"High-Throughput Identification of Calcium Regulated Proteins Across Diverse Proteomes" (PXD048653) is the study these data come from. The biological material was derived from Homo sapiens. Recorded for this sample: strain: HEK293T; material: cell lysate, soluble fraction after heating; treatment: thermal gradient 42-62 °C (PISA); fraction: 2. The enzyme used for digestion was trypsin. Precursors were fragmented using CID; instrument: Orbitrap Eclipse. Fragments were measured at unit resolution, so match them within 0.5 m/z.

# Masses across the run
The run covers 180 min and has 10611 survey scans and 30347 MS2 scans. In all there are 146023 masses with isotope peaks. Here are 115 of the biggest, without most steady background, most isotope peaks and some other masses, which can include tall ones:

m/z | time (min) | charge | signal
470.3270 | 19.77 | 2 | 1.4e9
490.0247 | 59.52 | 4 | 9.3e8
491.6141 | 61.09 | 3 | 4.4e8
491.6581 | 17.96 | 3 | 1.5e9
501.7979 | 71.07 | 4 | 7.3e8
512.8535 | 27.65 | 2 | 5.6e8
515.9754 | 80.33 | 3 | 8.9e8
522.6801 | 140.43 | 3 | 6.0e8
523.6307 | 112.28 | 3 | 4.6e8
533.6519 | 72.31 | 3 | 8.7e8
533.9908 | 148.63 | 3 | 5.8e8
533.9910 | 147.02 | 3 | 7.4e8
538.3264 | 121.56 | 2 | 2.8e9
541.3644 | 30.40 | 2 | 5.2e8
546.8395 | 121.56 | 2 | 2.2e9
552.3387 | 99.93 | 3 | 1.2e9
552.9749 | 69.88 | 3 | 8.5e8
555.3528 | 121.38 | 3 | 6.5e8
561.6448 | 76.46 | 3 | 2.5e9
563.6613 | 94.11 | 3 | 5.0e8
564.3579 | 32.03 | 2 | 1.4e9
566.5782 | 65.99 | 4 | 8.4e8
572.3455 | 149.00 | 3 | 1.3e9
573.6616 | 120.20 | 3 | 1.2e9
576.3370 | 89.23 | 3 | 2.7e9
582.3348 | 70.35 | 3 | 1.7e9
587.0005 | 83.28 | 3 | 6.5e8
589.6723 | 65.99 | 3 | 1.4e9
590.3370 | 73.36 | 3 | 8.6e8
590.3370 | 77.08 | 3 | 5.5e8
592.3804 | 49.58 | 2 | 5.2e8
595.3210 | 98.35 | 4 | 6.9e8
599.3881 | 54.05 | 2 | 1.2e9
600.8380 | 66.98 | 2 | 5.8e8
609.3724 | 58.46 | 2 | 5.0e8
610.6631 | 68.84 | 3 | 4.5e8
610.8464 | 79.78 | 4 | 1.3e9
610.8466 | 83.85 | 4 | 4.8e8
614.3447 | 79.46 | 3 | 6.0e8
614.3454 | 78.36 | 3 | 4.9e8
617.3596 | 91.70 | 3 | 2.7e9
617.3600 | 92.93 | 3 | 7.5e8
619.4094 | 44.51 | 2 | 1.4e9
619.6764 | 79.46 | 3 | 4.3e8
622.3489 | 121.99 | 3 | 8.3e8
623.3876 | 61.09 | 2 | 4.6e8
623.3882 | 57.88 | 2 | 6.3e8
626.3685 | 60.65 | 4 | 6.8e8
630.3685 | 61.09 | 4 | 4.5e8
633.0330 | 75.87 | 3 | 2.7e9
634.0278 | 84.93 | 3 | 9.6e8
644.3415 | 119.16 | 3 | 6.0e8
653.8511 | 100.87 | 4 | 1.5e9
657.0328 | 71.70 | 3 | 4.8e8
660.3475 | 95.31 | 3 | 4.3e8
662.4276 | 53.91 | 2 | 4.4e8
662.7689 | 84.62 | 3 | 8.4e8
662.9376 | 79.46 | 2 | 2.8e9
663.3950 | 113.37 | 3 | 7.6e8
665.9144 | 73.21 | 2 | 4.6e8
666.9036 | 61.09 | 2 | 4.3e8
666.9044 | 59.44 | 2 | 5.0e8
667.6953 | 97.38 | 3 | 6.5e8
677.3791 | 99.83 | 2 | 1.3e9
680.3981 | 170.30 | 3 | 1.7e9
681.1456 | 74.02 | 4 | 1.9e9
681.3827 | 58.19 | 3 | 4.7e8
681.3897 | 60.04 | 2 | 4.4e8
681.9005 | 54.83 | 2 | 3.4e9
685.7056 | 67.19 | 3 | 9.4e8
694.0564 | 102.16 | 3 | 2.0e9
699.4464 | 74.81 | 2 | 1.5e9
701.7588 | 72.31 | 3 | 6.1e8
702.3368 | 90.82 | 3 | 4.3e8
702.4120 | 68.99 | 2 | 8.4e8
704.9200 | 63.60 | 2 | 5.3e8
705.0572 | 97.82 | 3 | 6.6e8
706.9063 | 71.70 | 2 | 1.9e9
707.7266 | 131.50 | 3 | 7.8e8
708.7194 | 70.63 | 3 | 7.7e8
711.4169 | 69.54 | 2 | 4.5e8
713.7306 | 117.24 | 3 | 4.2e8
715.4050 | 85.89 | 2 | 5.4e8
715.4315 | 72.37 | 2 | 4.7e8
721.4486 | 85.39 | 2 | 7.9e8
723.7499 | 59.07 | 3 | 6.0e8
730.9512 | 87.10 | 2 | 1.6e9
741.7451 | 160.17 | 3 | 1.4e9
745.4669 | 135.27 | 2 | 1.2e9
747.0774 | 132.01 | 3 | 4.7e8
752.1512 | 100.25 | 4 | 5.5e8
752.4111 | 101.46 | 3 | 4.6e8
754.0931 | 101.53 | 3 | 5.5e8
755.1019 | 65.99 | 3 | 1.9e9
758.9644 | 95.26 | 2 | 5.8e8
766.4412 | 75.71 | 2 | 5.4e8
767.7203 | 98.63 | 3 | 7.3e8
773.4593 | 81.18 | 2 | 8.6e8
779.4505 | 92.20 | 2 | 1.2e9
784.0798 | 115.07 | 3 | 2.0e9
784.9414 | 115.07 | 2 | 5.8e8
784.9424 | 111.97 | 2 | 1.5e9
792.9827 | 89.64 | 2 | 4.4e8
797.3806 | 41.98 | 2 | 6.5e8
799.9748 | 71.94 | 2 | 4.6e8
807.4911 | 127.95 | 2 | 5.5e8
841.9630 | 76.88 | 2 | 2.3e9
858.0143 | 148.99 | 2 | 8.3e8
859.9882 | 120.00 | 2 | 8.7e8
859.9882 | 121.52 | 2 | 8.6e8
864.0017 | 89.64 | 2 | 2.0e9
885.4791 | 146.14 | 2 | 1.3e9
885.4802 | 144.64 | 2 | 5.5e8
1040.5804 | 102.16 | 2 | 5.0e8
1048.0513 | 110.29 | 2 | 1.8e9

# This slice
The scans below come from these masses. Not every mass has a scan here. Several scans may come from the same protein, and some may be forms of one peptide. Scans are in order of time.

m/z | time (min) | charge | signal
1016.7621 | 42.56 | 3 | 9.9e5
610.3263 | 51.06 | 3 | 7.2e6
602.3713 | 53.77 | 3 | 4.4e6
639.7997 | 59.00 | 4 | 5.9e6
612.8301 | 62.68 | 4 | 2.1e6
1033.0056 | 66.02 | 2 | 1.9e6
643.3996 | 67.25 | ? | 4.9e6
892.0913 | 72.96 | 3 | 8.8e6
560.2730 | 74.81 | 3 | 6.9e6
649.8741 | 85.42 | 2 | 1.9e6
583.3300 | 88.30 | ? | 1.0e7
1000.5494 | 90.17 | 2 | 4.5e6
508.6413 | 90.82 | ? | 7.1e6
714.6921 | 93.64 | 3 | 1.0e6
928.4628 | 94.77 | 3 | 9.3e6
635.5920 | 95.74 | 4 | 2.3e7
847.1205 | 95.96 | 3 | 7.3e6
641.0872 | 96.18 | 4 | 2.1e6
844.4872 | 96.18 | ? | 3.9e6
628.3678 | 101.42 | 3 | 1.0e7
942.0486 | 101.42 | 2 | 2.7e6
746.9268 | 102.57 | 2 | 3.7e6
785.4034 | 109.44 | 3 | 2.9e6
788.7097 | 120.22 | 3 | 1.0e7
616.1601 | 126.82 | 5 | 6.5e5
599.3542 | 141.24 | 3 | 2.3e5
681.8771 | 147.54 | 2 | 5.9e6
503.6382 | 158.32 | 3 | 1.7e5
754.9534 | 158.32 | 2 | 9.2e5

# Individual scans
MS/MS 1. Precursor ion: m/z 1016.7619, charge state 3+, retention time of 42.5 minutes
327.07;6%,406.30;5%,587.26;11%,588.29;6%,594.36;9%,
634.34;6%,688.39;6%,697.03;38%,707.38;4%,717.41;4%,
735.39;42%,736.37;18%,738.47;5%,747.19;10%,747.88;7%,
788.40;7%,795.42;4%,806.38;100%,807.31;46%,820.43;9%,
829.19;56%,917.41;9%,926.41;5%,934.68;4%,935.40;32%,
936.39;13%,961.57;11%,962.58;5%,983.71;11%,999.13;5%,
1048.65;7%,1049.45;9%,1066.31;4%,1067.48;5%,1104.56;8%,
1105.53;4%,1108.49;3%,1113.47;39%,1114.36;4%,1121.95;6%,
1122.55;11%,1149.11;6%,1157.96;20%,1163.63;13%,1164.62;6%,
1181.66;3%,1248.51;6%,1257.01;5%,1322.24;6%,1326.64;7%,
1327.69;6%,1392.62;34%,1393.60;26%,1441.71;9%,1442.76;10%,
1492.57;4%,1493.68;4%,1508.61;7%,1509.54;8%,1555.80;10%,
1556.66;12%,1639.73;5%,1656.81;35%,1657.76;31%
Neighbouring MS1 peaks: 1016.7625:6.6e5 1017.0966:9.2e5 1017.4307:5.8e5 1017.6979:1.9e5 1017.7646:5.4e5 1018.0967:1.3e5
Fragment ions:
| m/z | ion |
|---|---|
| 406.30 | y4 |
| 594.36 | y6 |
| 634.34 | b3 |
| 697.03 | y13²⁺ |
| 717.41 | b4-H2O |
| 735.39 | b4 |
| 736.37 | b4+i |
| 738.47 | y14-H2O²⁺ |
| 747.19 | y14²⁺ |
| 788.40 | y8-H2O |
| 795.42 | y15-H2O²⁺ |
| 806.38 | y8 |
| 807.31 | y8+i |
| 829.19 | b12²⁺ |
| 917.41 | y9-H2O |
| 935.40 | y9 |
| 936.39 | y9+i |
| 961.57 | b6 |
| 962.58 | b6+i |
| 1049.45 | y10-NH3 |
| 1121.95 | b17²⁺ |
| 1163.63 | b8 |
| 1164.62 | b8+i |
| 1181.66 | y11 |
| 1322.24 | b21²⁺ |
| 1326.64 | b9 |
| 1327.69 | b9+i |
| 1392.62 | y13 |
| 1393.60 | y13+i |
| 1441.71 | b10 |
| 1442.76 | b10+i |
| 1493.68 | y14 |
| 1555.80 | b11 |
| 1556.66 | b11+i |
| 1639.73 | b12-NH3 |
| 1656.81 | b12 |
| 1657.76 | b12+i |
Call: [TMTpro]-QNSTPESDYDNTPNDMEPDGMGSSR
Confidence in the match: very strong, 99%

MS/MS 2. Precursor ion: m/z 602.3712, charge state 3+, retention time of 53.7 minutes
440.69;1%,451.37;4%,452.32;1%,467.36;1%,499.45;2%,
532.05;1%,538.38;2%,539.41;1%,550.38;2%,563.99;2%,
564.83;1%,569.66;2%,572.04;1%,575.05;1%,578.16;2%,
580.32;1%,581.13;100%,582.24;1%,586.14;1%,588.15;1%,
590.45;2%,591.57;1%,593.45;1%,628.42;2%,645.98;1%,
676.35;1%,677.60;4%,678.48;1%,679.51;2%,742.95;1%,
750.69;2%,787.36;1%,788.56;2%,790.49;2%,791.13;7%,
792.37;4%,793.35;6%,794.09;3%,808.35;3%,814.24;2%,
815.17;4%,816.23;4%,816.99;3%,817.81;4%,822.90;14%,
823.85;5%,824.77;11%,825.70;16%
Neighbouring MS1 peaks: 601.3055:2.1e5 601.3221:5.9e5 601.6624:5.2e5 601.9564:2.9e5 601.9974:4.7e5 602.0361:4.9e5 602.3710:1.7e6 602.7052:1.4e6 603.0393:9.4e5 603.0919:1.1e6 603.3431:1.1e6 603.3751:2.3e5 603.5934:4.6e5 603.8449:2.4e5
Fragment ions:
| m/z | ion |
|---|---|
| 451.37 | y1 |
| 499.45 | b3²⁺ |
| 563.99 | b4²⁺ |
| 677.60 | y6²⁺ |
| 808.35 | y4 |
Call: [TMTpro]-M[Oxidation]K[TMTpro]IEEVK[TMTpro]
Confidence in the match: strong, 90%

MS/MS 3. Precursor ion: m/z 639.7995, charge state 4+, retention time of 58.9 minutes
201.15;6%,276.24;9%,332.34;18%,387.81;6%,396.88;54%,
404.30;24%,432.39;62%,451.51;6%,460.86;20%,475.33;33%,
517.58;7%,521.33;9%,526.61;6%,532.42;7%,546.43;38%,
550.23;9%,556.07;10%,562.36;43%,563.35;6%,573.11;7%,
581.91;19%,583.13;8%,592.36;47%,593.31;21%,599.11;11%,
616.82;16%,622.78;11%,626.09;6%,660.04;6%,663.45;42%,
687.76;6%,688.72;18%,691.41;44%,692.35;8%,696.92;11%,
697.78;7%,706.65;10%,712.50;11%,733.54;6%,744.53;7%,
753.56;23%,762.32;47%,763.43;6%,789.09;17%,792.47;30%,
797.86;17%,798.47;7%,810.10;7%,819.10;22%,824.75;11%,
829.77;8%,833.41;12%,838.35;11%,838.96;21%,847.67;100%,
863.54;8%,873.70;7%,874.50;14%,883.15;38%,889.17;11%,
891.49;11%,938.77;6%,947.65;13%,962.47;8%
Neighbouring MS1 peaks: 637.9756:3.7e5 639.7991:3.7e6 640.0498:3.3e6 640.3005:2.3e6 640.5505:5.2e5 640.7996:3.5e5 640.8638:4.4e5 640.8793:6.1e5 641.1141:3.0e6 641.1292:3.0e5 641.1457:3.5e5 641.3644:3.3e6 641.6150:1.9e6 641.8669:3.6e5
Fragment ions:
| m/z | ion |
|---|---|
| 276.24 | y2 |
| 396.88 | b5²⁺ |
| 404.30 | y3 |
| 432.39 | b6²⁺ |
| 475.33 | y4 |
| 521.33 | b2 |
| 546.43 | b9²⁺ |
| 562.36 | y5 |
| 563.35 | y5+i |
| 592.36 | b3 |
| 593.31 | b3+i |
| 663.45 | b4 |
| 691.41 | y6 |
| 692.35 | y6+i |
| 696.92 | b12²⁺ |
| 733.54 | y14²⁺ |
| 753.56 | b13-H2O²⁺ or y15-NH3²⁺ |
| 789.09 | b14-H2O²⁺ |
| 792.47 | b5 |
| 797.86 | b14²⁺ |
| 810.10 | y16-H2O²⁺ |
| 819.10 | y16²⁺ |
| 833.41 | b15²⁺ |
| 847.67 | y17²⁺ |
| 863.54 | b6 |
| 883.15 | y18²⁺ |
| 889.17 | b16-H2O²⁺ |
| 891.49 | y8 |
| 947.65 | y19²⁺ |
| 962.47 | y9 |
Call: [TMTpro]-SEAAEAGNGAETMAAEAESAQTR
Confidence in the match: very strong, 99%

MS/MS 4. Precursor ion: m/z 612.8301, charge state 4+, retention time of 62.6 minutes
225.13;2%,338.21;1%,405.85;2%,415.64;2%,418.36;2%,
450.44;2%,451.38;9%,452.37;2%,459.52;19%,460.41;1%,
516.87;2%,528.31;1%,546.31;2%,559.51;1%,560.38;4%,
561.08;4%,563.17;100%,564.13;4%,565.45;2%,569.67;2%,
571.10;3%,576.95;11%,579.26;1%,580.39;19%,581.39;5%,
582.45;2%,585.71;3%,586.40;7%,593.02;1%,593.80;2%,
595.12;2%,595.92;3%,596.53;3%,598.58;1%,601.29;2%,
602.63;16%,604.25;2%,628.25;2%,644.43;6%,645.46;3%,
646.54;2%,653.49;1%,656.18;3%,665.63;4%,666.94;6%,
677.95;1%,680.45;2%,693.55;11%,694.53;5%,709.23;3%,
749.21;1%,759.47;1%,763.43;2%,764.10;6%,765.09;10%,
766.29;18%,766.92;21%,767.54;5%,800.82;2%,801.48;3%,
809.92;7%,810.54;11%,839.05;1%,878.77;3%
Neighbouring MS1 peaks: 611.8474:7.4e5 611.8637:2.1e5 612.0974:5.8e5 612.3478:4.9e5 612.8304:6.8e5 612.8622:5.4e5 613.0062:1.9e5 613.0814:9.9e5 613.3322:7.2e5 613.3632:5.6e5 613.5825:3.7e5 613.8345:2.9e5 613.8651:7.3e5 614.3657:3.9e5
Fragment ions:
| m/z | ion |
|---|---|
| 418.36 | b1 |
| 451.38 | y1 |
| 452.37 | y1+i |
| 459.52 | y5²⁺ |
| 560.38 | b7²⁺ |
| 580.39 | y2 |
| 595.92 | b8²⁺ |
| 602.63 | y13³⁺ |
| 665.63 | y9²⁺ |
| 693.55 | y3 |
| 694.53 | y3+i |
| 766.29 | b11²⁺ |
| 809.92 | b12²⁺ |
| 878.77 | b13²⁺ |
Call: [TMTpro]-LPEGRFDAPEDSHLEK[TMTpro]
Confidence in the match: very strong, 99%

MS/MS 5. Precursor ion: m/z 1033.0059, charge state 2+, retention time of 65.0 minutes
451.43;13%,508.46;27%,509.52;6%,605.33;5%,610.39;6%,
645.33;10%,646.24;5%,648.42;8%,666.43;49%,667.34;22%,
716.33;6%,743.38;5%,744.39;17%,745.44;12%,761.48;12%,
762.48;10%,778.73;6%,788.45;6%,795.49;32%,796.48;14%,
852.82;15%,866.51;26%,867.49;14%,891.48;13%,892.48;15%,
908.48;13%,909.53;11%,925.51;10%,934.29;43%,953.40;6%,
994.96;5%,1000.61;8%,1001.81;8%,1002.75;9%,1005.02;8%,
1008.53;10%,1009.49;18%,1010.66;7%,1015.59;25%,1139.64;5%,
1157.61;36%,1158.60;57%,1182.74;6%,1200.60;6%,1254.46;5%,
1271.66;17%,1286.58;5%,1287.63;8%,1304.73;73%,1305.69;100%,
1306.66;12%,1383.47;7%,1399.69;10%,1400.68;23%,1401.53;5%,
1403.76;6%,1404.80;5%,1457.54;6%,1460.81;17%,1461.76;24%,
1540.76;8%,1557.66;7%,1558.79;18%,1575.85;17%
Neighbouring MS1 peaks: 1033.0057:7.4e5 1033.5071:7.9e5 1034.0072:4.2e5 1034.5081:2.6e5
Fragment ions:
| m/z | ion |
|---|---|
| 451.43 | y1 |
| 508.46 | y2 |
| 509.52 | y2+i |
| 605.33 | b5 |
| 645.33 | b6-NH3 |
| 646.24 | b6-NH3+i |
| 648.42 | y4-H2O |
| 666.43 | y4 |
| 667.34 | y4+i |
| 743.38 | b7-H2O |
| 744.39 | b7-NH3 |
| 761.48 | b7 |
| 795.49 | y5 |
| 796.48 | y5+i |
| 866.51 | y6 |
| 867.49 | y6+i |
| 891.48 | b8-NH3 |
| 908.48 | b8 |
| 934.29 | y14²⁺ |
| 1008.53 | y7-H2O |
| 1009.49 | y7-NH3 |
| 1010.66 | y7-NH3+i |
| 1139.64 | y8-H2O |
| 1157.61 | y8 |
| 1286.58 | y9-H2O |
| 1287.63 | y9-NH3 |
| 1304.73 | y9 |
| 1399.69 | b12 |
| 1403.76 | y10 |
| 1404.80 | y10+i |
| 1460.81 | y11 |
| 1540.76 | b14-NH3 |
| 1557.66 | b14 |
Call: VVYENGVFMC[Carbamidomethyl]AEGTGK[TMTpro]
Confidence in the match: very strong, 99%

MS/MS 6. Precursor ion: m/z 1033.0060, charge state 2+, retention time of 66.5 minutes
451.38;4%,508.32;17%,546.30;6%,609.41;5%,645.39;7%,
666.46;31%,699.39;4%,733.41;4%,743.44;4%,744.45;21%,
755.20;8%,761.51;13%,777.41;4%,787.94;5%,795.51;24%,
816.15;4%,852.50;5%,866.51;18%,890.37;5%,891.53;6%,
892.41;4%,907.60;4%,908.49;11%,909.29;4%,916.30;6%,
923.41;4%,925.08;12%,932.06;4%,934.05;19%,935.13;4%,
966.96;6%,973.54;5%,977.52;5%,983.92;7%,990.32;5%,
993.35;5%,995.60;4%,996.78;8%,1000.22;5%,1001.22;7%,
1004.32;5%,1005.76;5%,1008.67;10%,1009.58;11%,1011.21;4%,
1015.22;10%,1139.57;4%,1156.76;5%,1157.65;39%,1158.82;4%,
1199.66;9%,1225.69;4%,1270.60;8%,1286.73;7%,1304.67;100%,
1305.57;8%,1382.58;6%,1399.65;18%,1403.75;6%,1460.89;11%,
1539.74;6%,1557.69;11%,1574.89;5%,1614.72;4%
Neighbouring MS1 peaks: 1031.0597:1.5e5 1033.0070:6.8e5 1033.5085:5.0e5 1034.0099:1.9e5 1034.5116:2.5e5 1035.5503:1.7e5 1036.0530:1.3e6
The same precursor as scan 5, but 2 min later. The peaks in common include scan 5's y4, y5, y6, y8, y9, y10, y11 and y14²⁺.
Fragment ions:
| m/z | ion |
|---|---|
| 451.38 | y1 |
| 508.32 | y2 |
| 609.41 | y3 |
| 645.39 | b6-NH3 |
| 666.46 | y4 |
| 733.41 | a7 |
| 743.44 | b7-H2O |
| 744.45 | b7-NH3 |
| 761.51 | b7 |
| 777.41 | y5-H2O |
| 787.94 | y12²⁺ |
| 795.51 | y5 |
| 852.50 | y13²⁺ |
| 866.51 | y6 |
| 891.53 | b8-NH3 |
| 908.49 | b8 |
| 909.29 | b8+i |
| 925.08 | y14-H2O²⁺ |
| 934.05 | y14²⁺ |
| 1009.58 | y7-NH3 |
| 1139.57 | y8-H2O |
| 1157.65 | y8 |
| 1158.82 | y8+i |
| 1199.66 | b10 |
| 1270.60 | b11 |
| 1286.73 | y9-H2O |
| 1304.67 | y9 |
| 1305.57 | y9+i |
| 1382.58 | b12-NH3 |
| 1399.65 | b12 |
| 1403.75 | y10 |
| 1460.89 | y11 |
| 1539.74 | b14-H2O |
| 1557.69 | b14 |
| 1574.89 | y12 |
| 1614.72 | b15 |
Call: VVYENGVFMC[Carbamidomethyl]AEGTGK[TMTpro]
Confidence in the match: very strong, 99%

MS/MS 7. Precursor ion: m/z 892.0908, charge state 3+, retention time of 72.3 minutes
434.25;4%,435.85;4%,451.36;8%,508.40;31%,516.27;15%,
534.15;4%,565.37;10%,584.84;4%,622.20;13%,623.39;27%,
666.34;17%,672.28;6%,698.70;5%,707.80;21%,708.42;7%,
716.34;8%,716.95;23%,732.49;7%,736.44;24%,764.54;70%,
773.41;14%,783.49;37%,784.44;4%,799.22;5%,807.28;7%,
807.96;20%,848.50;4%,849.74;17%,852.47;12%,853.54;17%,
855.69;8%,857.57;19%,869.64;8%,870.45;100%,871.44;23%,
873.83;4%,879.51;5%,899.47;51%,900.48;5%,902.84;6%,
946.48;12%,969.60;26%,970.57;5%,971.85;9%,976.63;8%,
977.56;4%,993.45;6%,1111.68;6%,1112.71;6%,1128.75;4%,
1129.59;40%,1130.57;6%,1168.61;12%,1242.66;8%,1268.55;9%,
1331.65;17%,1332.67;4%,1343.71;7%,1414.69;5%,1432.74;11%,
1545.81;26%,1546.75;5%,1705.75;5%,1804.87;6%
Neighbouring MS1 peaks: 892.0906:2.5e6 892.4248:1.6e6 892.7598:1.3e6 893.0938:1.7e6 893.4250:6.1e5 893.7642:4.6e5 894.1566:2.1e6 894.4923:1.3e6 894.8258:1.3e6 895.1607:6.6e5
Fragment ions:
| m/z | ion |
|---|---|
| 435.85 | y5²⁺ |
| 451.36 | y1 |
| 508.40 | y2 |
| 565.37 | y7²⁺ |
| 584.84 | b8²⁺ |
| 622.20 | y8²⁺ or b3 |
| 623.39 | y3 |
| 666.34 | b9²⁺ |
| 672.28 | y9²⁺ |
| 707.80 | b10-H2O²⁺ |
| 716.95 | b10²⁺ |
| 736.44 | b4 |
| 764.54 | b11-H2O²⁺ |
| 773.41 | b11²⁺ |
| 783.49 | y4 |
| 784.44 | y4+i |
| 852.47 | y5-H2O |
| 853.54 | b12²⁺ or y5-NH3 |
| 870.45 | y5 |
| 871.44 | y5+i |
| 879.51 | y13-H2O²⁺ |
| 899.47 | b5 |
| 900.48 | b5+i |
| 946.48 | b14²⁺ |
| 969.60 | y6 |
| 970.57 | y6+i |
| 1129.59 | y7 |
| 1130.57 | y7+i |
| 1168.61 | b8 |
| 1242.66 | y8 |
| 1331.65 | b9 |
| 1332.67 | b9+i |
| 1343.71 | y9 |
| 1414.69 | b10-H2O |
| 1432.74 | b10 |
| 1545.81 | b11 |
| 1546.75 | b11+i |
| 1705.75 | b12 |
| 1804.87 | b13 |
Call: [TMTpro]-ESTNYPGDYTLC[Carbamidomethyl]VSC[Carbamidomethyl]DGK[TMTpro]
Confidence in the match: very strong, 99%

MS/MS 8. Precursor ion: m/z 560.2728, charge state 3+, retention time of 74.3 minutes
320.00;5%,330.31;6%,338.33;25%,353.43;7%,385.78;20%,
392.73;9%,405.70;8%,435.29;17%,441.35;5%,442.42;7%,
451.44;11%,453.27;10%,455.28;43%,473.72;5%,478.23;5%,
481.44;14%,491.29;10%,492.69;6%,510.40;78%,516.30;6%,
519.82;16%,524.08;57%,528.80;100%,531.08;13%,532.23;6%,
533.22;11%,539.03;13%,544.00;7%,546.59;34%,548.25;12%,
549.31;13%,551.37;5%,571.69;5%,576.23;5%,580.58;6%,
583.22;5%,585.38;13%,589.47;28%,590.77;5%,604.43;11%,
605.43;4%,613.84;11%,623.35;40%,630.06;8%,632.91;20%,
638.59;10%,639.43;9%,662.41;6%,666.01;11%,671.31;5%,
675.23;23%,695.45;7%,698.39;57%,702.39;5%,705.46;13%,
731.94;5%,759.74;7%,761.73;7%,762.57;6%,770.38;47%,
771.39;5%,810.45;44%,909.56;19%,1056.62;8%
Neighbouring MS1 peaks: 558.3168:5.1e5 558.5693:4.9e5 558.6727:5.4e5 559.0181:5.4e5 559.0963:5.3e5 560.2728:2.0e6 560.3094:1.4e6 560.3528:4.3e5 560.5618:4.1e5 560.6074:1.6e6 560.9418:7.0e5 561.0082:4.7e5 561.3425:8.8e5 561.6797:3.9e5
Fragment ions:
| m/z | ion |
|---|---|
| 338.33 | y2 |
| 385.78 | y6²⁺ |
| 435.29 | y7²⁺ or y3-H2O |
| 453.27 | y3 |
| 455.28 | b6²⁺ |
| 491.29 | b2 |
| 510.40 | y4 |
| 519.82 | b7-H2O²⁺ |
| 528.80 | b7²⁺ |
| 585.38 | b8²⁺ |
| 613.84 | b9²⁺ |
| 623.35 | y5 |
| 662.41 | b10-H2O²⁺ |
| 695.45 | b4 |
| 770.38 | y6 |
| 771.39 | y6+i |
| 810.45 | b5 |
| 909.56 | b6 |
| 1056.62 | b7 |
Call: [TMTpro]-GEFGDVM[Oxidation]LGDYR
Confidence in the match: very strong, 99%

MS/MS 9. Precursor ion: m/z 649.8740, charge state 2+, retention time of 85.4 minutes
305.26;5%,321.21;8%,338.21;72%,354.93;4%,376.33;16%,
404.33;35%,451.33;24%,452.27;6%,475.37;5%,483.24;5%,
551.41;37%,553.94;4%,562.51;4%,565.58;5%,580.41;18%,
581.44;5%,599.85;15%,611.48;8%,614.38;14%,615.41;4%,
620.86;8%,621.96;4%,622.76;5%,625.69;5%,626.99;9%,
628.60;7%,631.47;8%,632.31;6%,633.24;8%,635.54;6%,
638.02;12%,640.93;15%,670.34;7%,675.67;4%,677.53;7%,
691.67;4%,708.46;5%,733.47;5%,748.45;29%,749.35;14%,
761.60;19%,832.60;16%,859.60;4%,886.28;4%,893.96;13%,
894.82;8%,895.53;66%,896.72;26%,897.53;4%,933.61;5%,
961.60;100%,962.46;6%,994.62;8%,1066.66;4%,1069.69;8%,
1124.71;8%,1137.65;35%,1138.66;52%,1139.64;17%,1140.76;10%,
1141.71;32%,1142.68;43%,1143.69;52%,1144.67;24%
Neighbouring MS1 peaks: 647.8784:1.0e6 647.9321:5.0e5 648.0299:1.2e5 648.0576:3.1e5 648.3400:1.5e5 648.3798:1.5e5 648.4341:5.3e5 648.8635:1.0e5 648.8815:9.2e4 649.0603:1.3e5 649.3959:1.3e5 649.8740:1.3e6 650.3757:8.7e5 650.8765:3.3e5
Fragment ions:
| m/z | ion |
|---|---|
| 321.21 | y2-NH3 |
| 338.21 | y2 |
| 376.33 | a1 |
| 404.33 | b1 |
| 551.41 | b2 |
| 640.93 | precursor-H2O²⁺ |
| 748.45 | y6 |
| 749.35 | y6+i |
| 761.60 | b4 |
| 832.60 | b5 |
| 895.53 | y7 |
| 896.72 | y7+i |
| 933.61 | a6 |
| 961.60 | b6 |
| 962.46 | b6+i |
| 1124.71 | b7 |
Call: [TMTpro]-VFPLAEYR
Confidence in the match: very strong, 98%

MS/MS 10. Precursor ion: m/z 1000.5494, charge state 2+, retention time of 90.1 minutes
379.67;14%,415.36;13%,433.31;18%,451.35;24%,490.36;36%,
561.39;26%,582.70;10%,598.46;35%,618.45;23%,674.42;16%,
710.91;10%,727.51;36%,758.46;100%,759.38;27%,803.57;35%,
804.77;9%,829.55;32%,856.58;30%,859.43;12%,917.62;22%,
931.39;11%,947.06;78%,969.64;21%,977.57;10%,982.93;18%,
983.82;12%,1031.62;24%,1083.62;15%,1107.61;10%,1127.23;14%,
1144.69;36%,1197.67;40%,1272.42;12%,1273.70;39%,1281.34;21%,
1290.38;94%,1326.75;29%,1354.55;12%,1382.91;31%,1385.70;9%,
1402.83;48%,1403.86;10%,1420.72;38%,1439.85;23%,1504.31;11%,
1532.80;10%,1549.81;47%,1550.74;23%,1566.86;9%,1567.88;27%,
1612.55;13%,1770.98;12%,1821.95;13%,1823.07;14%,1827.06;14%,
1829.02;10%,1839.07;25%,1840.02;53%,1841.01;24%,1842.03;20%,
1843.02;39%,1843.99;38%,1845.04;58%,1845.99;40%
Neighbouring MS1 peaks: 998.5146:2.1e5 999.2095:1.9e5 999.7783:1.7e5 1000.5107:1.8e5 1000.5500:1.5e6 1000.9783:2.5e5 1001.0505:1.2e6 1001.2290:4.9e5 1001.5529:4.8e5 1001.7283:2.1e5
Fragment ions:
| m/z | ion |
|---|---|
| 433.31 | b1 |
| 451.35 | y1 |
| 561.39 | b2 |
| 598.46 | y2 |
| 674.42 | b3 |
| 727.51 | y3 |
| 803.57 | b4 |
| 856.58 | y4 |
| 917.62 | b5 |
| 969.64 | y5 |
| 1031.62 | b6 |
| 1083.62 | y6 |
| 1144.69 | b7 |
| 1197.67 | y7 |
| 1273.70 | b8 |
| 1326.75 | y8 |
| 1385.70 | b9-NH3 |
| 1402.83 | b9 |
| 1403.86 | b9+i |
| 1439.85 | y9 |
| 1532.80 | b10-NH3 |
| 1549.81 | b10 |
| 1550.74 | b10+i |
| 1567.88 | y10 |
Call: [TMTpro]-QQLENNLEEFK[TMTpro]
Confidence in the match: very strong, 99%

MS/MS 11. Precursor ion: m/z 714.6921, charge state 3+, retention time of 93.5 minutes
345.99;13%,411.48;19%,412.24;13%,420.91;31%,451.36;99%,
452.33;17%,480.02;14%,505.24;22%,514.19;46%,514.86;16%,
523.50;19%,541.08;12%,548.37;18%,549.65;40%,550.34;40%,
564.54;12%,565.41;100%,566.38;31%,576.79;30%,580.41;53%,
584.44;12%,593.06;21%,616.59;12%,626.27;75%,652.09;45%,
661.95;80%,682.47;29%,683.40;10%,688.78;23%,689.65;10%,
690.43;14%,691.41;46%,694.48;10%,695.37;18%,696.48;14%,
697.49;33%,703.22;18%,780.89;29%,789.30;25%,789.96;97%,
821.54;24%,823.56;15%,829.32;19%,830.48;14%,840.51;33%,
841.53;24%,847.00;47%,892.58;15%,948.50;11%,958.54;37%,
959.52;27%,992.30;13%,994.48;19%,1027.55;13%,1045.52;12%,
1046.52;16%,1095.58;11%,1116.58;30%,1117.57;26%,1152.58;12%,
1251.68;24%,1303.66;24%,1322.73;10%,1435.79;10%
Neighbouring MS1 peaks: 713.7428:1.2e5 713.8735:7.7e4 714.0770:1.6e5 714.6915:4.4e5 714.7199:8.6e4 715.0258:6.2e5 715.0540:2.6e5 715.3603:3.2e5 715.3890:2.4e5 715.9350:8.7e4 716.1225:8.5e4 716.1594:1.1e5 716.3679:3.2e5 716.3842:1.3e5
Fragment ions:
| m/z | ion |
|---|---|
| 420.91 | y4²⁺ |
| 451.36 | y1 |
| 452.33 | y1+i |
| 514.19 | y6²⁺ or b6-H2O²⁺ |
| 523.50 | b6²⁺ |
| 548.37 | y2-NH3 |
| 549.65 | y7²⁺ |
| 565.41 | y2 |
| 566.38 | y2+i |
| 593.06 | y8²⁺ |
| 616.59 | b8²⁺ |
| 652.09 | b9²⁺ |
| 682.47 | b3 |
| 683.40 | b3+i |
| 694.48 | y3-H2O |
| 789.30 | b11²⁺ |
| 829.32 | b4 |
| 840.51 | y4 |
| 958.54 | b5 |
| 959.52 | b5+i |
| 1027.55 | b6-H2O |
| 1045.52 | b6 |
| 1116.58 | b7 |
| 1117.57 | b7+i |
Call: [TMTpro]-DFDFESAN[Deamidated]AQFNK[TMTpro]
Confidence in the match: strong, 95%

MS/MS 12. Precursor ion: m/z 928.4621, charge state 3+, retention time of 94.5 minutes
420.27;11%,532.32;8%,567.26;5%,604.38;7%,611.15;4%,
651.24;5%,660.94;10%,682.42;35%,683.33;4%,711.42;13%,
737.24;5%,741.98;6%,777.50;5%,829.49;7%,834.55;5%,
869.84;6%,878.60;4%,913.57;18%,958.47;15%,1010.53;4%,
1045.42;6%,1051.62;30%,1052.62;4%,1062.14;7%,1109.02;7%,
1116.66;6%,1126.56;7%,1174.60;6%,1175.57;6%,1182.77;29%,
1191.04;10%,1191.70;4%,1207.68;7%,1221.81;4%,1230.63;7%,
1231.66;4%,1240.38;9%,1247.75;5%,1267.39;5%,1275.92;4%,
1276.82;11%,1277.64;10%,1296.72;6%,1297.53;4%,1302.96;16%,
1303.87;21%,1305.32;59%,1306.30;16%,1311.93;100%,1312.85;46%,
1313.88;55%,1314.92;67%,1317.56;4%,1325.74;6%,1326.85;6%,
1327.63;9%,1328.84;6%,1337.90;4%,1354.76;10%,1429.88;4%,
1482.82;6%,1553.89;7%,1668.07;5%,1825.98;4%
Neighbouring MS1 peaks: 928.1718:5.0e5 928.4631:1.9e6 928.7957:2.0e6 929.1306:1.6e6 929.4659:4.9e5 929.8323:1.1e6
Compared with scan 11, this peptide measures about 641.31 Da heavier. Recurring here: scan 11's b3, b4, b5, b6 and b7. Shifted by that mass, divided by the ion's charge: that scan's y4²⁺ to 741.98 (y9²⁺ here), y8²⁺ to 913.57 (y13²⁺ here).
Fragment ions:
| m/z | ion |
|---|---|
| 420.27 | b1 |
| 532.32 | y4 |
| 567.26 | b2 |
| 604.38 | y7²⁺ |
| 651.24 | b9²⁺ |
| 682.42 | b3 |
| 683.33 | b3+i |
| 741.98 | y9²⁺ |
| 777.50 | y10²⁺ |
| 829.49 | b4 |
| 834.55 | y11²⁺ |
| 913.57 | y13²⁺ |
| 958.47 | b5 |
| 1045.42 | b6 |
| 1051.62 | y15²⁺ |
| 1062.14 | b13²⁺ |
| 1109.02 | y16²⁺ |
| 1116.66 | b7 |
| 1126.56 | b14²⁺ |
| 1182.77 | y17²⁺ |
| 1191.04 | b15²⁺ |
| 1207.68 | y7 |
| 1230.63 | b8 |
| 1231.66 | b8+i |
| 1247.75 | b16²⁺ |
| 1305.32 | b17²⁺ |
| 1354.76 | y8 |
| 1482.82 | y9 |
| 1553.89 | y10 |
| 1825.98 | y13 |
Call: [TMTpro]-DFDFESANAQFNK[TMTpro]EEIDR
Confidence in the match: very strong, 99%

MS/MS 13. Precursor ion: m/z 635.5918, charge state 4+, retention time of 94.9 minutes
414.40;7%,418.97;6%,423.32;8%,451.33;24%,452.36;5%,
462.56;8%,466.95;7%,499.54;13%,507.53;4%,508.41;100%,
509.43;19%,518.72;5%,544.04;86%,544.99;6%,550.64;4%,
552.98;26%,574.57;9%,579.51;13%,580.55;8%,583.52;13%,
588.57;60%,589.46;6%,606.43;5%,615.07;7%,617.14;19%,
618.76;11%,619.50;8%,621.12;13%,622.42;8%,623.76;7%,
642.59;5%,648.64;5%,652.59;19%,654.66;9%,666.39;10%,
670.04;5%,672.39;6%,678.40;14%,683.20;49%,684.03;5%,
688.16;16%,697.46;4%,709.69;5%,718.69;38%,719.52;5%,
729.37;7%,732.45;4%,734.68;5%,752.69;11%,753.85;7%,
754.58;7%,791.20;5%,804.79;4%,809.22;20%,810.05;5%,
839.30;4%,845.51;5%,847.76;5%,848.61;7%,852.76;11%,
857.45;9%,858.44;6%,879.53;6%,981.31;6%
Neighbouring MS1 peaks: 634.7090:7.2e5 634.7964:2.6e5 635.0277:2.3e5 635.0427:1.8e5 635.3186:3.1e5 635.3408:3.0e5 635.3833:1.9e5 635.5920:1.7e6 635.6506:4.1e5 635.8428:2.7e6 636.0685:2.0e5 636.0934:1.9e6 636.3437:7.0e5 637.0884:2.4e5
Fragment ions:
| m/z | ion |
|---|---|
| 451.33 | y1 |
| 452.36 | y1+i |
| 462.56 | y7²⁺ |
| 508.41 | y2 |
| 509.43 | y2+i |
| 579.51 | y3 |
| 583.52 | y9²⁺ |
| 588.57 | b10²⁺ |
| 617.14 | b11²⁺ |
| 652.59 | b12²⁺ |
| 654.66 | y11²⁺ |
| 683.20 | y12²⁺ |
| 688.16 | b13²⁺ |
| 718.69 | y13²⁺ |
| 732.45 | b5 |
| 752.69 | b14²⁺ |
| 809.22 | b15²⁺ |
| 845.51 | b6 |
| 852.76 | b16²⁺ |
Call: [TMTpro]-GPADSLSTAAGAAELSAEGAGK[TMTpro]
Confidence in the match: very strong, 99%

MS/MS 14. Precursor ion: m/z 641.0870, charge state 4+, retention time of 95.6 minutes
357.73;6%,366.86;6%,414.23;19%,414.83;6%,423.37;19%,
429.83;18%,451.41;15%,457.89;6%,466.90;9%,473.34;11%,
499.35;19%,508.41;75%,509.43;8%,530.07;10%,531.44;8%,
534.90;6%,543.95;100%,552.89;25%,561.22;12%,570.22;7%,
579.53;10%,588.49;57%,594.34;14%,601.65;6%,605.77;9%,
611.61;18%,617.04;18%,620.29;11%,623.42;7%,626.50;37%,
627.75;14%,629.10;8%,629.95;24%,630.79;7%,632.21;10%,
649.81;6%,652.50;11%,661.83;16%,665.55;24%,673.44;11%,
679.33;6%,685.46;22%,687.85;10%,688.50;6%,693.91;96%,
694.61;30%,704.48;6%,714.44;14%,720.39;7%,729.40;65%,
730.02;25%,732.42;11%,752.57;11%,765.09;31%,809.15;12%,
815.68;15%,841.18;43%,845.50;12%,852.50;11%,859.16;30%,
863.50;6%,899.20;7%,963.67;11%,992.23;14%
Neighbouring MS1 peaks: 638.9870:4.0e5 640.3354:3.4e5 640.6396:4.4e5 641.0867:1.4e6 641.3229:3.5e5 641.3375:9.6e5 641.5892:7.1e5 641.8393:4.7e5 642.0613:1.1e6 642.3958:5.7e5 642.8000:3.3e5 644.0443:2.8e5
Compared with scan 13, this peptide measures about 21.98 Da heavier. The peaks in common include that scan's b12²⁺, b13²⁺, b14²⁺, b15²⁺, b16²⁺, y1, y2 and y3. Shifted by that mass, divided by the ion's charge: that scan's y7²⁺ to 473.34, y9²⁺ to 594.34, y11²⁺ to 665.55, y12²⁺ to 693.91, y13²⁺ to 729.40.
Fragment ions:
| m/z | ion |
|---|---|
| 429.83 | y6²⁺ |
| 451.41 | y1 |
| 473.34 | y7²⁺ |
| 508.41 | y2 |
| 509.43 | y2+i |
| 579.53 | y3 |
| 588.49 | b10²⁺ |
| 594.34 | y9²⁺ |
| 617.04 | b11²⁺ |
| 629.95 | y10²⁺ |
| 652.50 | b12²⁺ |
| 665.55 | y11²⁺ |
| 687.85 | b13²⁺ |
| 693.91 | y12²⁺ |
| 714.44 | b5-H2O |
| 720.39 | y13-H2O²⁺ |
| 729.40 | y13²⁺ |
| 732.42 | b5 |
| 752.57 | b14²⁺ |
| 765.09 | y14²⁺ |
| 809.15 | b15²⁺ |
| 815.68 | y15²⁺ |
| 845.50 | b6 |
| 852.50 | b16²⁺ |
| 859.16 | y16²⁺ |
| 963.67 | b18²⁺ |
| 992.23 | b19²⁺ |
Call: [TMTpro]-GPADSLSTAAGAAELSAEGAGK[TMTpro] plus a sodium ion in place of a proton (+21.982 Da), site not determined
Confidence in the match: strong, 90%

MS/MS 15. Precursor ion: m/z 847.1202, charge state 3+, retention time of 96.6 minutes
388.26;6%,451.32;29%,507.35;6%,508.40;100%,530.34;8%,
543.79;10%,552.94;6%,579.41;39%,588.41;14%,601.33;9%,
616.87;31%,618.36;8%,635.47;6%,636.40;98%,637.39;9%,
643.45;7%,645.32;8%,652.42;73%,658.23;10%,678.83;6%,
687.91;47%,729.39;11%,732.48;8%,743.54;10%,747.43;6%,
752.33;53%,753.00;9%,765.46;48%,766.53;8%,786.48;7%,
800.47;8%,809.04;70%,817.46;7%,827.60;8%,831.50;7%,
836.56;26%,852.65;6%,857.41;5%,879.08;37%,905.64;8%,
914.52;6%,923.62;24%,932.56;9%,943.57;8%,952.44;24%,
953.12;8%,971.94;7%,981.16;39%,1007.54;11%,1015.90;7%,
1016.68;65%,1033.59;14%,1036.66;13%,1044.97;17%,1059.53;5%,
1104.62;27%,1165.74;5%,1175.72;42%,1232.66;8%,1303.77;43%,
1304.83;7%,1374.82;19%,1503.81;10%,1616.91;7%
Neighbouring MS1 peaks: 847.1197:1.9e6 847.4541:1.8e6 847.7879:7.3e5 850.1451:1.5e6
The same neutral mass as scan 13, in a different charge state, but 2 min later. The peaks in common include scan 13's b12²⁺, b13²⁺, b14²⁺, b15²⁺, b16²⁺, y1, y2 and y3.
Fragment ions:
| m/z | ion |
|---|---|
| 451.32 | y1 |
| 508.40 | y2 |
| 530.34 | b3 |
| 552.94 | b9²⁺ |
| 579.41 | y3 |
| 588.41 | b10²⁺ |
| 616.87 | b11²⁺ |
| 618.36 | y4-H2O |
| 636.40 | y4 |
| 637.39 | y4+i |
| 643.45 | b12-H2O²⁺ |
| 645.32 | b4 |
| 652.42 | b12²⁺ |
| 678.83 | b13-H2O²⁺ |
| 687.91 | b13²⁺ |
| 732.48 | b5 |
| 743.54 | b14-H2O²⁺ |
| 747.43 | y5-H2O |
| 752.33 | b14²⁺ |
| 765.46 | y5 |
| 766.53 | y5+i |
| 809.04 | b15²⁺ |
| 817.46 | a6 |
| 827.60 | b6-H2O |
| 836.56 | y6 |
| 852.65 | b16²⁺ |
| 879.08 | b17-H2O²⁺ |
| 905.64 | y7-H2O |
| 914.52 | b7-H2O |
| 923.62 | y7 |
| 932.56 | b7 |
| 943.57 | b18-H2O²⁺ |
| 952.44 | b18²⁺ |
| 981.16 | b19²⁺ |
| 1007.54 | b20-H2O²⁺ |
| 1016.68 | b20²⁺ |
| 1033.59 | b8 |
| 1036.66 | y8 |
| 1044.97 | b21²⁺ |
| 1104.62 | b9 |
| 1165.74 | y9 |
| 1175.72 | b10 |
| 1232.66 | b11 |
| 1303.77 | b12 |
| 1304.83 | b12+i |
| 1374.82 | b13 |
| 1503.81 | b14 |
| 1616.91 | b15 |
Call: [TMTpro]-GPADSLSTAAGAAELSAEGAGK[TMTpro]
Confidence in the match: very strong, 99%

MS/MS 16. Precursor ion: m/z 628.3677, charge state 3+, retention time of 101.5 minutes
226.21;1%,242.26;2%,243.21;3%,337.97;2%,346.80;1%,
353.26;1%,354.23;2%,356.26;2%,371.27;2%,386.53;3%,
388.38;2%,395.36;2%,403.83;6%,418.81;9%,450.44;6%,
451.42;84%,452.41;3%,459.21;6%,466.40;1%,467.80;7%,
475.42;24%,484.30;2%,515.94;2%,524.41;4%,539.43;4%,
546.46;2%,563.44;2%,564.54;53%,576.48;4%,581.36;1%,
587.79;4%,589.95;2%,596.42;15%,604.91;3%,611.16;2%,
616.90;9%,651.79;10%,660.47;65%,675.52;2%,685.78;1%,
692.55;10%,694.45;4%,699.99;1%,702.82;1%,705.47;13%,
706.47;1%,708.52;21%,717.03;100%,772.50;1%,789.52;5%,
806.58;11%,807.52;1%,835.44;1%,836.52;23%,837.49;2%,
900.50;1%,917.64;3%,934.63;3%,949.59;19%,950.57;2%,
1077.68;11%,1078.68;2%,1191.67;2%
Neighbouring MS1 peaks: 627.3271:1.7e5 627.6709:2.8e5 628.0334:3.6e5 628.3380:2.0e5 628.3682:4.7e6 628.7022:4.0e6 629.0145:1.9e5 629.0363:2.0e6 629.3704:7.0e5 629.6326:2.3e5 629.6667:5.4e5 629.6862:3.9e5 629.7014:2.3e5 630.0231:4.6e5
Fragment ions:
| m/z | ion |
|---|---|
| 403.83 | y4²⁺ |
| 418.81 | b5²⁺ |
| 451.42 | y1 |
| 452.41 | y1+i |
| 467.80 | y5²⁺ |
| 475.42 | b6²⁺ |
| 524.41 | y6²⁺ |
| 539.43 | b7²⁺ |
| 564.54 | y2 |
| 576.48 | b3 |
| 596.42 | b8²⁺ |
| 651.79 | b9-H2O²⁺ or b9-NH3²⁺ |
| 660.47 | b9²⁺ |
| 692.55 | y3 |
| 705.47 | b4 |
| 706.47 | b4+i |
| 717.03 | b10²⁺ |
| 789.52 | y4-NH3 |
| 806.58 | y4 |
| 807.52 | y4+i |
| 836.52 | b5 |
| 837.49 | b5+i |
| 917.64 | y5-NH3 |
| 934.63 | y5 |
| 949.59 | b6 |
| 950.57 | b6+i |
| 1077.68 | b7 |
| 1078.68 | b7+i |
| 1191.67 | b8 |
Call: [TMTpro]-TAVEMLQNQLK[TMTpro]
Confidence in the match: very strong, 99%

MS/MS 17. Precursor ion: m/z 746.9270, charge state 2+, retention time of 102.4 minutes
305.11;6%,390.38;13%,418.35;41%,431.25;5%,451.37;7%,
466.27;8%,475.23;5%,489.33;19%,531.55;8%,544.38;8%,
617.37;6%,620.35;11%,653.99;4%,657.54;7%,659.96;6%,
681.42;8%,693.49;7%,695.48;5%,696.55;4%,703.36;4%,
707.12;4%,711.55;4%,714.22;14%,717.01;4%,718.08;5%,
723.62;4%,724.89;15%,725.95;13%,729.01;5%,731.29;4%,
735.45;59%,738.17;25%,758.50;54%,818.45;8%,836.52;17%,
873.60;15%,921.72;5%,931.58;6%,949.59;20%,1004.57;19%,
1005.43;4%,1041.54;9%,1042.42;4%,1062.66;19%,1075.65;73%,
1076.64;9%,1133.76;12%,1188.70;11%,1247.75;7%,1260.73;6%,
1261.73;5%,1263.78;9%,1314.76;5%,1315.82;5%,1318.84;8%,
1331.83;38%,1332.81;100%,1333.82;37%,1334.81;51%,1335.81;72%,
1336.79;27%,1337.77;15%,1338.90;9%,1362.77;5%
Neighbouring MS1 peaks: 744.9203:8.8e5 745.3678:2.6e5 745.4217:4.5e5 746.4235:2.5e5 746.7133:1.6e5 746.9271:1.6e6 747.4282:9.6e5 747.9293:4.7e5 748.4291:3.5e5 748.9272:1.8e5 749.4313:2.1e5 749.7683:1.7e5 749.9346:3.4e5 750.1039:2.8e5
Fragment ions:
| m/z | ion |
|---|---|
| 390.38 | a1 |
| 418.35 | b1 |
| 431.25 | y4 |
| 489.33 | b2 |
| 544.38 | y5 |
| 620.35 | b3 |
| 657.54 | y6 |
| 735.45 | b4 |
| 738.17 | precursor-H2O²⁺ |
| 758.50 | y7 |
| 818.45 | b5-H2O |
| 836.52 | b5 |
| 873.60 | y8 |
| 931.58 | b6-H2O |
| 949.59 | b6 |
| 1004.57 | y9 |
| 1005.43 | y9+i |
| 1062.66 | b7 |
| 1075.65 | y10 |
| 1076.64 | y10+i |
| 1133.76 | b8 |
| 1247.75 | b9 |
| 1318.84 | b10 |
Call: [TMTpro]-LAMDTILANAR
Confidence in the match: very strong, 99%

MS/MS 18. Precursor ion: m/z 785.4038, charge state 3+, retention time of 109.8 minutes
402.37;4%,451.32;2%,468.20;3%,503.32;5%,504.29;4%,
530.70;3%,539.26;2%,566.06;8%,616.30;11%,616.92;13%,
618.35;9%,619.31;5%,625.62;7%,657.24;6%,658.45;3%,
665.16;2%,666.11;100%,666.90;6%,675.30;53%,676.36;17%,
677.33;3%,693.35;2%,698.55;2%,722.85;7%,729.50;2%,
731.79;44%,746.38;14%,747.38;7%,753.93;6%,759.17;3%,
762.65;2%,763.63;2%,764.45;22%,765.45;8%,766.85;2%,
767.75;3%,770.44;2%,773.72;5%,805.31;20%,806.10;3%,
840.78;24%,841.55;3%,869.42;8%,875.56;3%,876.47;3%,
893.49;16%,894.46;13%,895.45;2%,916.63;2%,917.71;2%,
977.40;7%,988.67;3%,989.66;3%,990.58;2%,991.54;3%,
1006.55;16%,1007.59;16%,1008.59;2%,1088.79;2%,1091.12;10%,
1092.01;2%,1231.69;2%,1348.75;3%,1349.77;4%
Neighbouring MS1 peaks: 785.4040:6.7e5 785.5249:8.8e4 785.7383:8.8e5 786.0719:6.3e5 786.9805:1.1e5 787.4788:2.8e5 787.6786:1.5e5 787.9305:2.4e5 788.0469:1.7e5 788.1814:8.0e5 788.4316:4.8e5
Fragment ions:
| m/z | ion |
|---|---|
| 402.37 | y3 |
| 503.32 | y4 |
| 616.30 | b9-H2O²⁺ |
| 618.35 | y5 |
| 666.11 | b10-H2O²⁺ |
| 675.30 | y6 |
| 693.35 | b3 |
| 731.79 | b11²⁺ |
| 746.38 | y7 |
| 764.45 | b4 |
| 765.45 | b4+i |
| 805.31 | b12²⁺ |
| 840.78 | b13²⁺ |
| 893.49 | y8 |
| 1006.55 | y9 |
| 1231.69 | b9-H2O |
| 1348.75 | b10 |
Call: [TMTpro]-MQEAPESATVIFAGDTNLR
Confidence in the match: very strong, 99%

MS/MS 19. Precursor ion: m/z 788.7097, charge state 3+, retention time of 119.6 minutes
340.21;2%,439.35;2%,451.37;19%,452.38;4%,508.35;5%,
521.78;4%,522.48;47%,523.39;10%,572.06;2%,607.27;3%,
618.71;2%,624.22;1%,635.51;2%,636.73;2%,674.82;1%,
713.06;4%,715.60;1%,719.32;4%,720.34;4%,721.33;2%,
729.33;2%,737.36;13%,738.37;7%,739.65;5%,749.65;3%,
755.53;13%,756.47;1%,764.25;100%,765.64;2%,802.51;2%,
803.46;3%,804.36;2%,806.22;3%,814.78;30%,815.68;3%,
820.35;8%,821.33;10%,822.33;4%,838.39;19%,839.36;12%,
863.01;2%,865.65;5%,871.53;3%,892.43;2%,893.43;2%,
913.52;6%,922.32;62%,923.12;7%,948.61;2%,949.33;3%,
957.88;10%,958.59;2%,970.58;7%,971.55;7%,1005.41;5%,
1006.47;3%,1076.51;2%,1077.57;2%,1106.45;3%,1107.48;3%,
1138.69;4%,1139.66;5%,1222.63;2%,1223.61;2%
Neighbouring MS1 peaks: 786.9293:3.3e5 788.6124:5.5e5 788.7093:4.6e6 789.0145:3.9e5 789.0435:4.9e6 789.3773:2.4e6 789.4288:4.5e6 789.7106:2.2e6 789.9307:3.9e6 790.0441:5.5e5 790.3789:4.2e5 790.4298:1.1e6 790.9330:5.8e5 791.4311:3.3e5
Fragment ions:
| m/z | ion |
|---|---|
| 451.37 | y1 |
| 452.38 | y1+i |
| 522.48 | y2 |
| 523.39 | y2+i |
| 572.06 | y7²⁺ |
| 607.27 | b5-NH3 |
| 635.51 | y3 |
| 719.32 | b6-H2O |
| 720.34 | b6-NH3 |
| 721.33 | b6-NH3+i |
| 737.36 | b6 |
| 738.37 | b6+i |
| 749.65 | y4 |
| 764.25 | y11²⁺ |
| 814.78 | y12²⁺ |
| 820.35 | b7-H2O |
| 821.33 | b7-NH3 |
| 822.33 | b7-NH3+i |
| 838.39 | b7 |
| 839.36 | b7+i |
| 922.32 | b16²⁺ |
| 957.88 | b17²⁺ |
| 1222.63 | b11 |
Call: FDSNC[Carbamidomethyl]ITPGTEFMDNLAK[TMTpro]
Confidence in the match: very strong, 99%

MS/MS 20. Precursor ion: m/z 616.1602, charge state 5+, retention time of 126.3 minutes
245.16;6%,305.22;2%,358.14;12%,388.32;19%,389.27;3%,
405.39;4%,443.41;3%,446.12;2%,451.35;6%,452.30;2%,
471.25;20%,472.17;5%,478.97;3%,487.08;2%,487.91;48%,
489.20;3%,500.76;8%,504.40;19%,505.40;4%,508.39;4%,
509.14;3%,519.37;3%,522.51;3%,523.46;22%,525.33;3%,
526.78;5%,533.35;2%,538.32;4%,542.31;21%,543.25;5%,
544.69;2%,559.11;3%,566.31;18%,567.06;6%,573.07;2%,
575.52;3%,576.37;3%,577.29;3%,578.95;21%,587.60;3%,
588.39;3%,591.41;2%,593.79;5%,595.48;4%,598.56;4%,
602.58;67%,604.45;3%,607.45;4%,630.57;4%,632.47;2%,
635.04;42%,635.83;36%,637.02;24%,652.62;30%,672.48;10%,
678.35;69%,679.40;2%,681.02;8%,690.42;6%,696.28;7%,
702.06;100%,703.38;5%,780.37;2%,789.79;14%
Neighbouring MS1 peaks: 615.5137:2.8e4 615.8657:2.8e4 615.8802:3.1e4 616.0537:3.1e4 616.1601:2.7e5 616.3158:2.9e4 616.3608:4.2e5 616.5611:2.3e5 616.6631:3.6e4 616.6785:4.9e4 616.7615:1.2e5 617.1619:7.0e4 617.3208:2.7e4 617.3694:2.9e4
Fragment ions:
| m/z | ion |
|---|---|
| 358.14 | b3 |
| 471.25 | b4 |
| 472.17 | b4+i |
| 487.91 | b6²⁺ |
| 523.46 | b7²⁺ |
| 542.31 | b5 |
| 543.25 | b5+i |
| 578.95 | y13³⁺ |
| 602.58 | y14³⁺ |
| 678.35 | y16³⁺ |
| 702.06 | y17³⁺ |
| 789.79 | y12²⁺ |
Call: [Acetyl]-ADEIAK[TMTpro]AQVARPGGDTIFGK[TMTpro]IIR
Confidence in the match: very strong, 99%

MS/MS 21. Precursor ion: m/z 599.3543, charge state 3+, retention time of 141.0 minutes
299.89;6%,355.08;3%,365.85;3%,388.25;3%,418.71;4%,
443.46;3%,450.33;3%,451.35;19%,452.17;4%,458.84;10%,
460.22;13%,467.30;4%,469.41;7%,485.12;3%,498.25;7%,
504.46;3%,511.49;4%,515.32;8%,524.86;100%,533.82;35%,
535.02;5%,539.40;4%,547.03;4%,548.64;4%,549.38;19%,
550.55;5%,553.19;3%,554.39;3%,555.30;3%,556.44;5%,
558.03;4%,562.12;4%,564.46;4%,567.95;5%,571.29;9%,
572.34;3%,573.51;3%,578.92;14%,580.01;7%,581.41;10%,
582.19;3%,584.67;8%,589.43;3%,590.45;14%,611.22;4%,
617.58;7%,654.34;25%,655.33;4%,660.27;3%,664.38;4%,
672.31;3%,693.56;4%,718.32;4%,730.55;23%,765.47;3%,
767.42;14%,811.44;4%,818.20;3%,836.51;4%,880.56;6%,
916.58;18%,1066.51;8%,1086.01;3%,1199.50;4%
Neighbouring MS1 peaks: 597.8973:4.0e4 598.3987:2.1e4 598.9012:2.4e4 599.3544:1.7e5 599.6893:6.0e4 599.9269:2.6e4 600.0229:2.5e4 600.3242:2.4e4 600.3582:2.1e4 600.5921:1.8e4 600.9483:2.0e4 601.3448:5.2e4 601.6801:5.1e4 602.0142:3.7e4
Fragment ions:
| m/z | ion |
|---|---|
| 458.84 | b5²⁺ |
| 498.25 | y4 |
| 504.46 | b2 |
| 515.32 | b6²⁺ |
| 524.86 | y9-H2O²⁺ |
| 533.82 | y9²⁺ |
| 581.41 | y10-H2O²⁺ |
| 589.43 | a3 |
| 590.45 | y10²⁺ |
| 654.34 | y6 |
| 655.33 | y6+i |
| 730.55 | b4 |
| 767.42 | y7 |
| 880.56 | y8 |
| 916.58 | b5 |
| 1066.51 | y9 |
Call: [TMTpro]-QALIWLLGVHGER
Confidence in the match: very strong, 99%

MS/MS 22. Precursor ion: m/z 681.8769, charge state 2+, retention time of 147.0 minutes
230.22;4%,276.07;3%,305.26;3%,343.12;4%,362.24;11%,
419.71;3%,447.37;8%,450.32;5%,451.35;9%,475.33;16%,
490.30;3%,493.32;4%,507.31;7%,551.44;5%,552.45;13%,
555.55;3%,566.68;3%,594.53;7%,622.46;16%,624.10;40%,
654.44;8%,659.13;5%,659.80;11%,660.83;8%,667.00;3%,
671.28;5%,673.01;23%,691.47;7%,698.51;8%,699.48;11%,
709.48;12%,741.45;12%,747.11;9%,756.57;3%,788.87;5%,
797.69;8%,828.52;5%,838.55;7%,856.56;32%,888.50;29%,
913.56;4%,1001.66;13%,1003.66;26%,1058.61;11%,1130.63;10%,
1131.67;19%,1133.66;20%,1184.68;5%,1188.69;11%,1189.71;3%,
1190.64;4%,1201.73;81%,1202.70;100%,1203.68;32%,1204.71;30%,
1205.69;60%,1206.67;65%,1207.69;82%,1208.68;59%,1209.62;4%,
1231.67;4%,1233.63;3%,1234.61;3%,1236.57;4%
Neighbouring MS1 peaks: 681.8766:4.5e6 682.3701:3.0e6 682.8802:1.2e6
Fragment ions:
| m/z | ion |
|---|---|
| 362.24 | b1 |
| 447.37 | a2 |
| 475.33 | b2 |
| 490.30 | y4-NH3 |
| 507.31 | y4 |
| 594.53 | a3 |
| 622.46 | b3 |
| 654.44 | y5 |
| 673.01 | precursor-H2O²⁺ |
| 691.47 | b4-H2O |
| 709.48 | b4 |
| 741.45 | y6 |
| 828.52 | a5 |
| 838.55 | b5-H2O |
| 856.56 | b5 |
| 888.50 | y7 |
| 1001.66 | y8 |
| 1003.66 | b6 |
| 1131.67 | b7 |
| 1188.69 | b8 |
| 1189.71 | b8+i |
Call: [TMTpro]-GLFSFFQGR
Confidence in the match: very strong, 99%

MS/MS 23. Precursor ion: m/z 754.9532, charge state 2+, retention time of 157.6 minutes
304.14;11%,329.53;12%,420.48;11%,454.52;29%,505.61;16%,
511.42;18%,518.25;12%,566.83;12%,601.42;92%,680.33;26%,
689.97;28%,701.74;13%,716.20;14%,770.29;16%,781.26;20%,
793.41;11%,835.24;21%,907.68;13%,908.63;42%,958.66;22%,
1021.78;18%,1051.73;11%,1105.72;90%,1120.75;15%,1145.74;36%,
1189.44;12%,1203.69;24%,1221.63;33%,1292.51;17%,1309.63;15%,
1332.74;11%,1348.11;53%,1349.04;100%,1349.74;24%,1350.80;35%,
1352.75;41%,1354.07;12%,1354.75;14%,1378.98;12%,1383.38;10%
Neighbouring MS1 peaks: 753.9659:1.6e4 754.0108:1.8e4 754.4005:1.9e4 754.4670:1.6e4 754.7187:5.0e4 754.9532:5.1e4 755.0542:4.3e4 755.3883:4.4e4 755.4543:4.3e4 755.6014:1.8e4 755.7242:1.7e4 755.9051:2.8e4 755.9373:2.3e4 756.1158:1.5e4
Fragment ions:
| m/z | ion |
|---|---|
| 601.42 | y5 |
| 680.33 | b3 |
| 793.41 | b4 |
| 908.63 | b5 |
| 958.66 | y8 |
| 1021.78 | b6 |
| 1105.72 | y9 |
| 1120.75 | b7 |
| 1203.69 | b8-H2O |
| 1221.63 | b8 |
Call: [TMTpro]-VFELDLVTLR
Confidence in the match: very strong, 99%

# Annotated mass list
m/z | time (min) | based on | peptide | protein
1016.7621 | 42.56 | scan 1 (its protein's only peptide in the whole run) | [TMTpro]-QNSTPESDYDNTPNDMEPDGMGSSR | GIT2 (rests on one peptide)
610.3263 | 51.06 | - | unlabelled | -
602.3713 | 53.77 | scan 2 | [TMTpro]-M[Oxidation]K[TMTpro]IEEVK[TMTpro] | RUVBL1
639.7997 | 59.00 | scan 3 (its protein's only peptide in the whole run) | [TMTpro]-SEAAEAGNGAETMAAEAESAQTR | AKAP8 (rests on one peptide)
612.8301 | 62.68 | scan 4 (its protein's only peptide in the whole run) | [TMTpro]-LPEGRFDAPEDSHLEK[TMTpro] | SDHAF4 (rests on one peptide)
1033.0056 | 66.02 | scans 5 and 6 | VVYENGVFMC[Carbamidomethyl]AEGTGK[TMTpro] | DPYSL5
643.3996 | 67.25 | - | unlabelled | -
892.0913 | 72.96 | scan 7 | [TMTpro]-ESTNYPGDYTLC[Carbamidomethyl]VSC[Carbamidomethyl]DGK[TMTpro] | CSK
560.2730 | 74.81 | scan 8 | [TMTpro]-GEFGDVM[Oxidation]LGDYR | CSK
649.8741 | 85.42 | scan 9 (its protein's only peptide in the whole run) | [TMTpro]-VFPLAEYR | ZBTB33 (rests on one peptide)
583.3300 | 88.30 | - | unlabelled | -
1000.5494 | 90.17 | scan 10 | [TMTpro]-QQLENNLEEFK[TMTpro] | CENPF
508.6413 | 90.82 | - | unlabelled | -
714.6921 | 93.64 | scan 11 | [TMTpro]-DFDFESAN[Deamidated]AQFNK[TMTpro] | LSM14A
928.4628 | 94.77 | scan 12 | [TMTpro]-DFDFESANAQFNK[TMTpro]EEIDR | LSM14A
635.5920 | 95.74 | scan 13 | [TMTpro]-GPADSLSTAAGAAELSAEGAGK[TMTpro] | IRF2BP2
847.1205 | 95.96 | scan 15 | [TMTpro]-GPADSLSTAAGAAELSAEGAGK[TMTpro] | IRF2BP2
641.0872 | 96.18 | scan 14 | [TMTpro]-GPADSLSTAAGAAELSAEGAGK[TMTpro] plus a sodium ion in place of a proton (+21.982 Da), site not determined | IRF2BP2
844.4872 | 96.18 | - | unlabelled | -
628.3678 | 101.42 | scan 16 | [TMTpro]-TAVEMLQNQLK[TMTpro] | CENPF
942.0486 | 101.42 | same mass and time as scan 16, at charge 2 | [TMTpro]-TAVEMLQNQLK[TMTpro] | CENPF
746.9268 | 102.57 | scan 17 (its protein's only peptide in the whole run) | [TMTpro]-LAMDTILANAR | GNPDA1 (rests on one peptide)
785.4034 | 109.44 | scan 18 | [TMTpro]-MQEAPESATVIFAGDTNLR | TDP2
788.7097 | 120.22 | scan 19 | FDSNC[Carbamidomethyl]ITPGTEFMDNLAK[TMTpro] | XRN2
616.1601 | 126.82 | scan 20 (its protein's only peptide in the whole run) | [Acetyl]-ADEIAK[TMTpro]AQVARPGGDTIFGK[TMTpro]IIR | HINT1 (rests on one peptide)
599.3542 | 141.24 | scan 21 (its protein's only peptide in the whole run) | [TMTpro]-QALIWLLGVHGER | AP4B1 (rests on one peptide)
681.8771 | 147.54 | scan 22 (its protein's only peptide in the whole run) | [TMTpro]-GLFSFFQGR | MAU2 (rests on one peptide)
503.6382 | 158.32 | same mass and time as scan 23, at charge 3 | [TMTpro]-VFELDLVTLR | CENPF
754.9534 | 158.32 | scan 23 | [TMTpro]-VFELDLVTLR | CENPF

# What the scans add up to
- Scans 7 and 8: 2 peptides of Tyrosine-protein kinase CSK (CSK, P41240). These scans cover residues 108-125 and 204-215 of its 450 residues.
- Scans 10, 16 and 23: 3 peptides of Centromere protein F (CENPF, P49454). These scans cover residues 447-457, 2200-2209 and 2256-2266 of its 3114 residues.
- Scans 11 and 12: 2 peptides of Protein LSM14 homolog A (LSM14A, Q8ND56). These scans cover residues 295-312 of its 463 residues.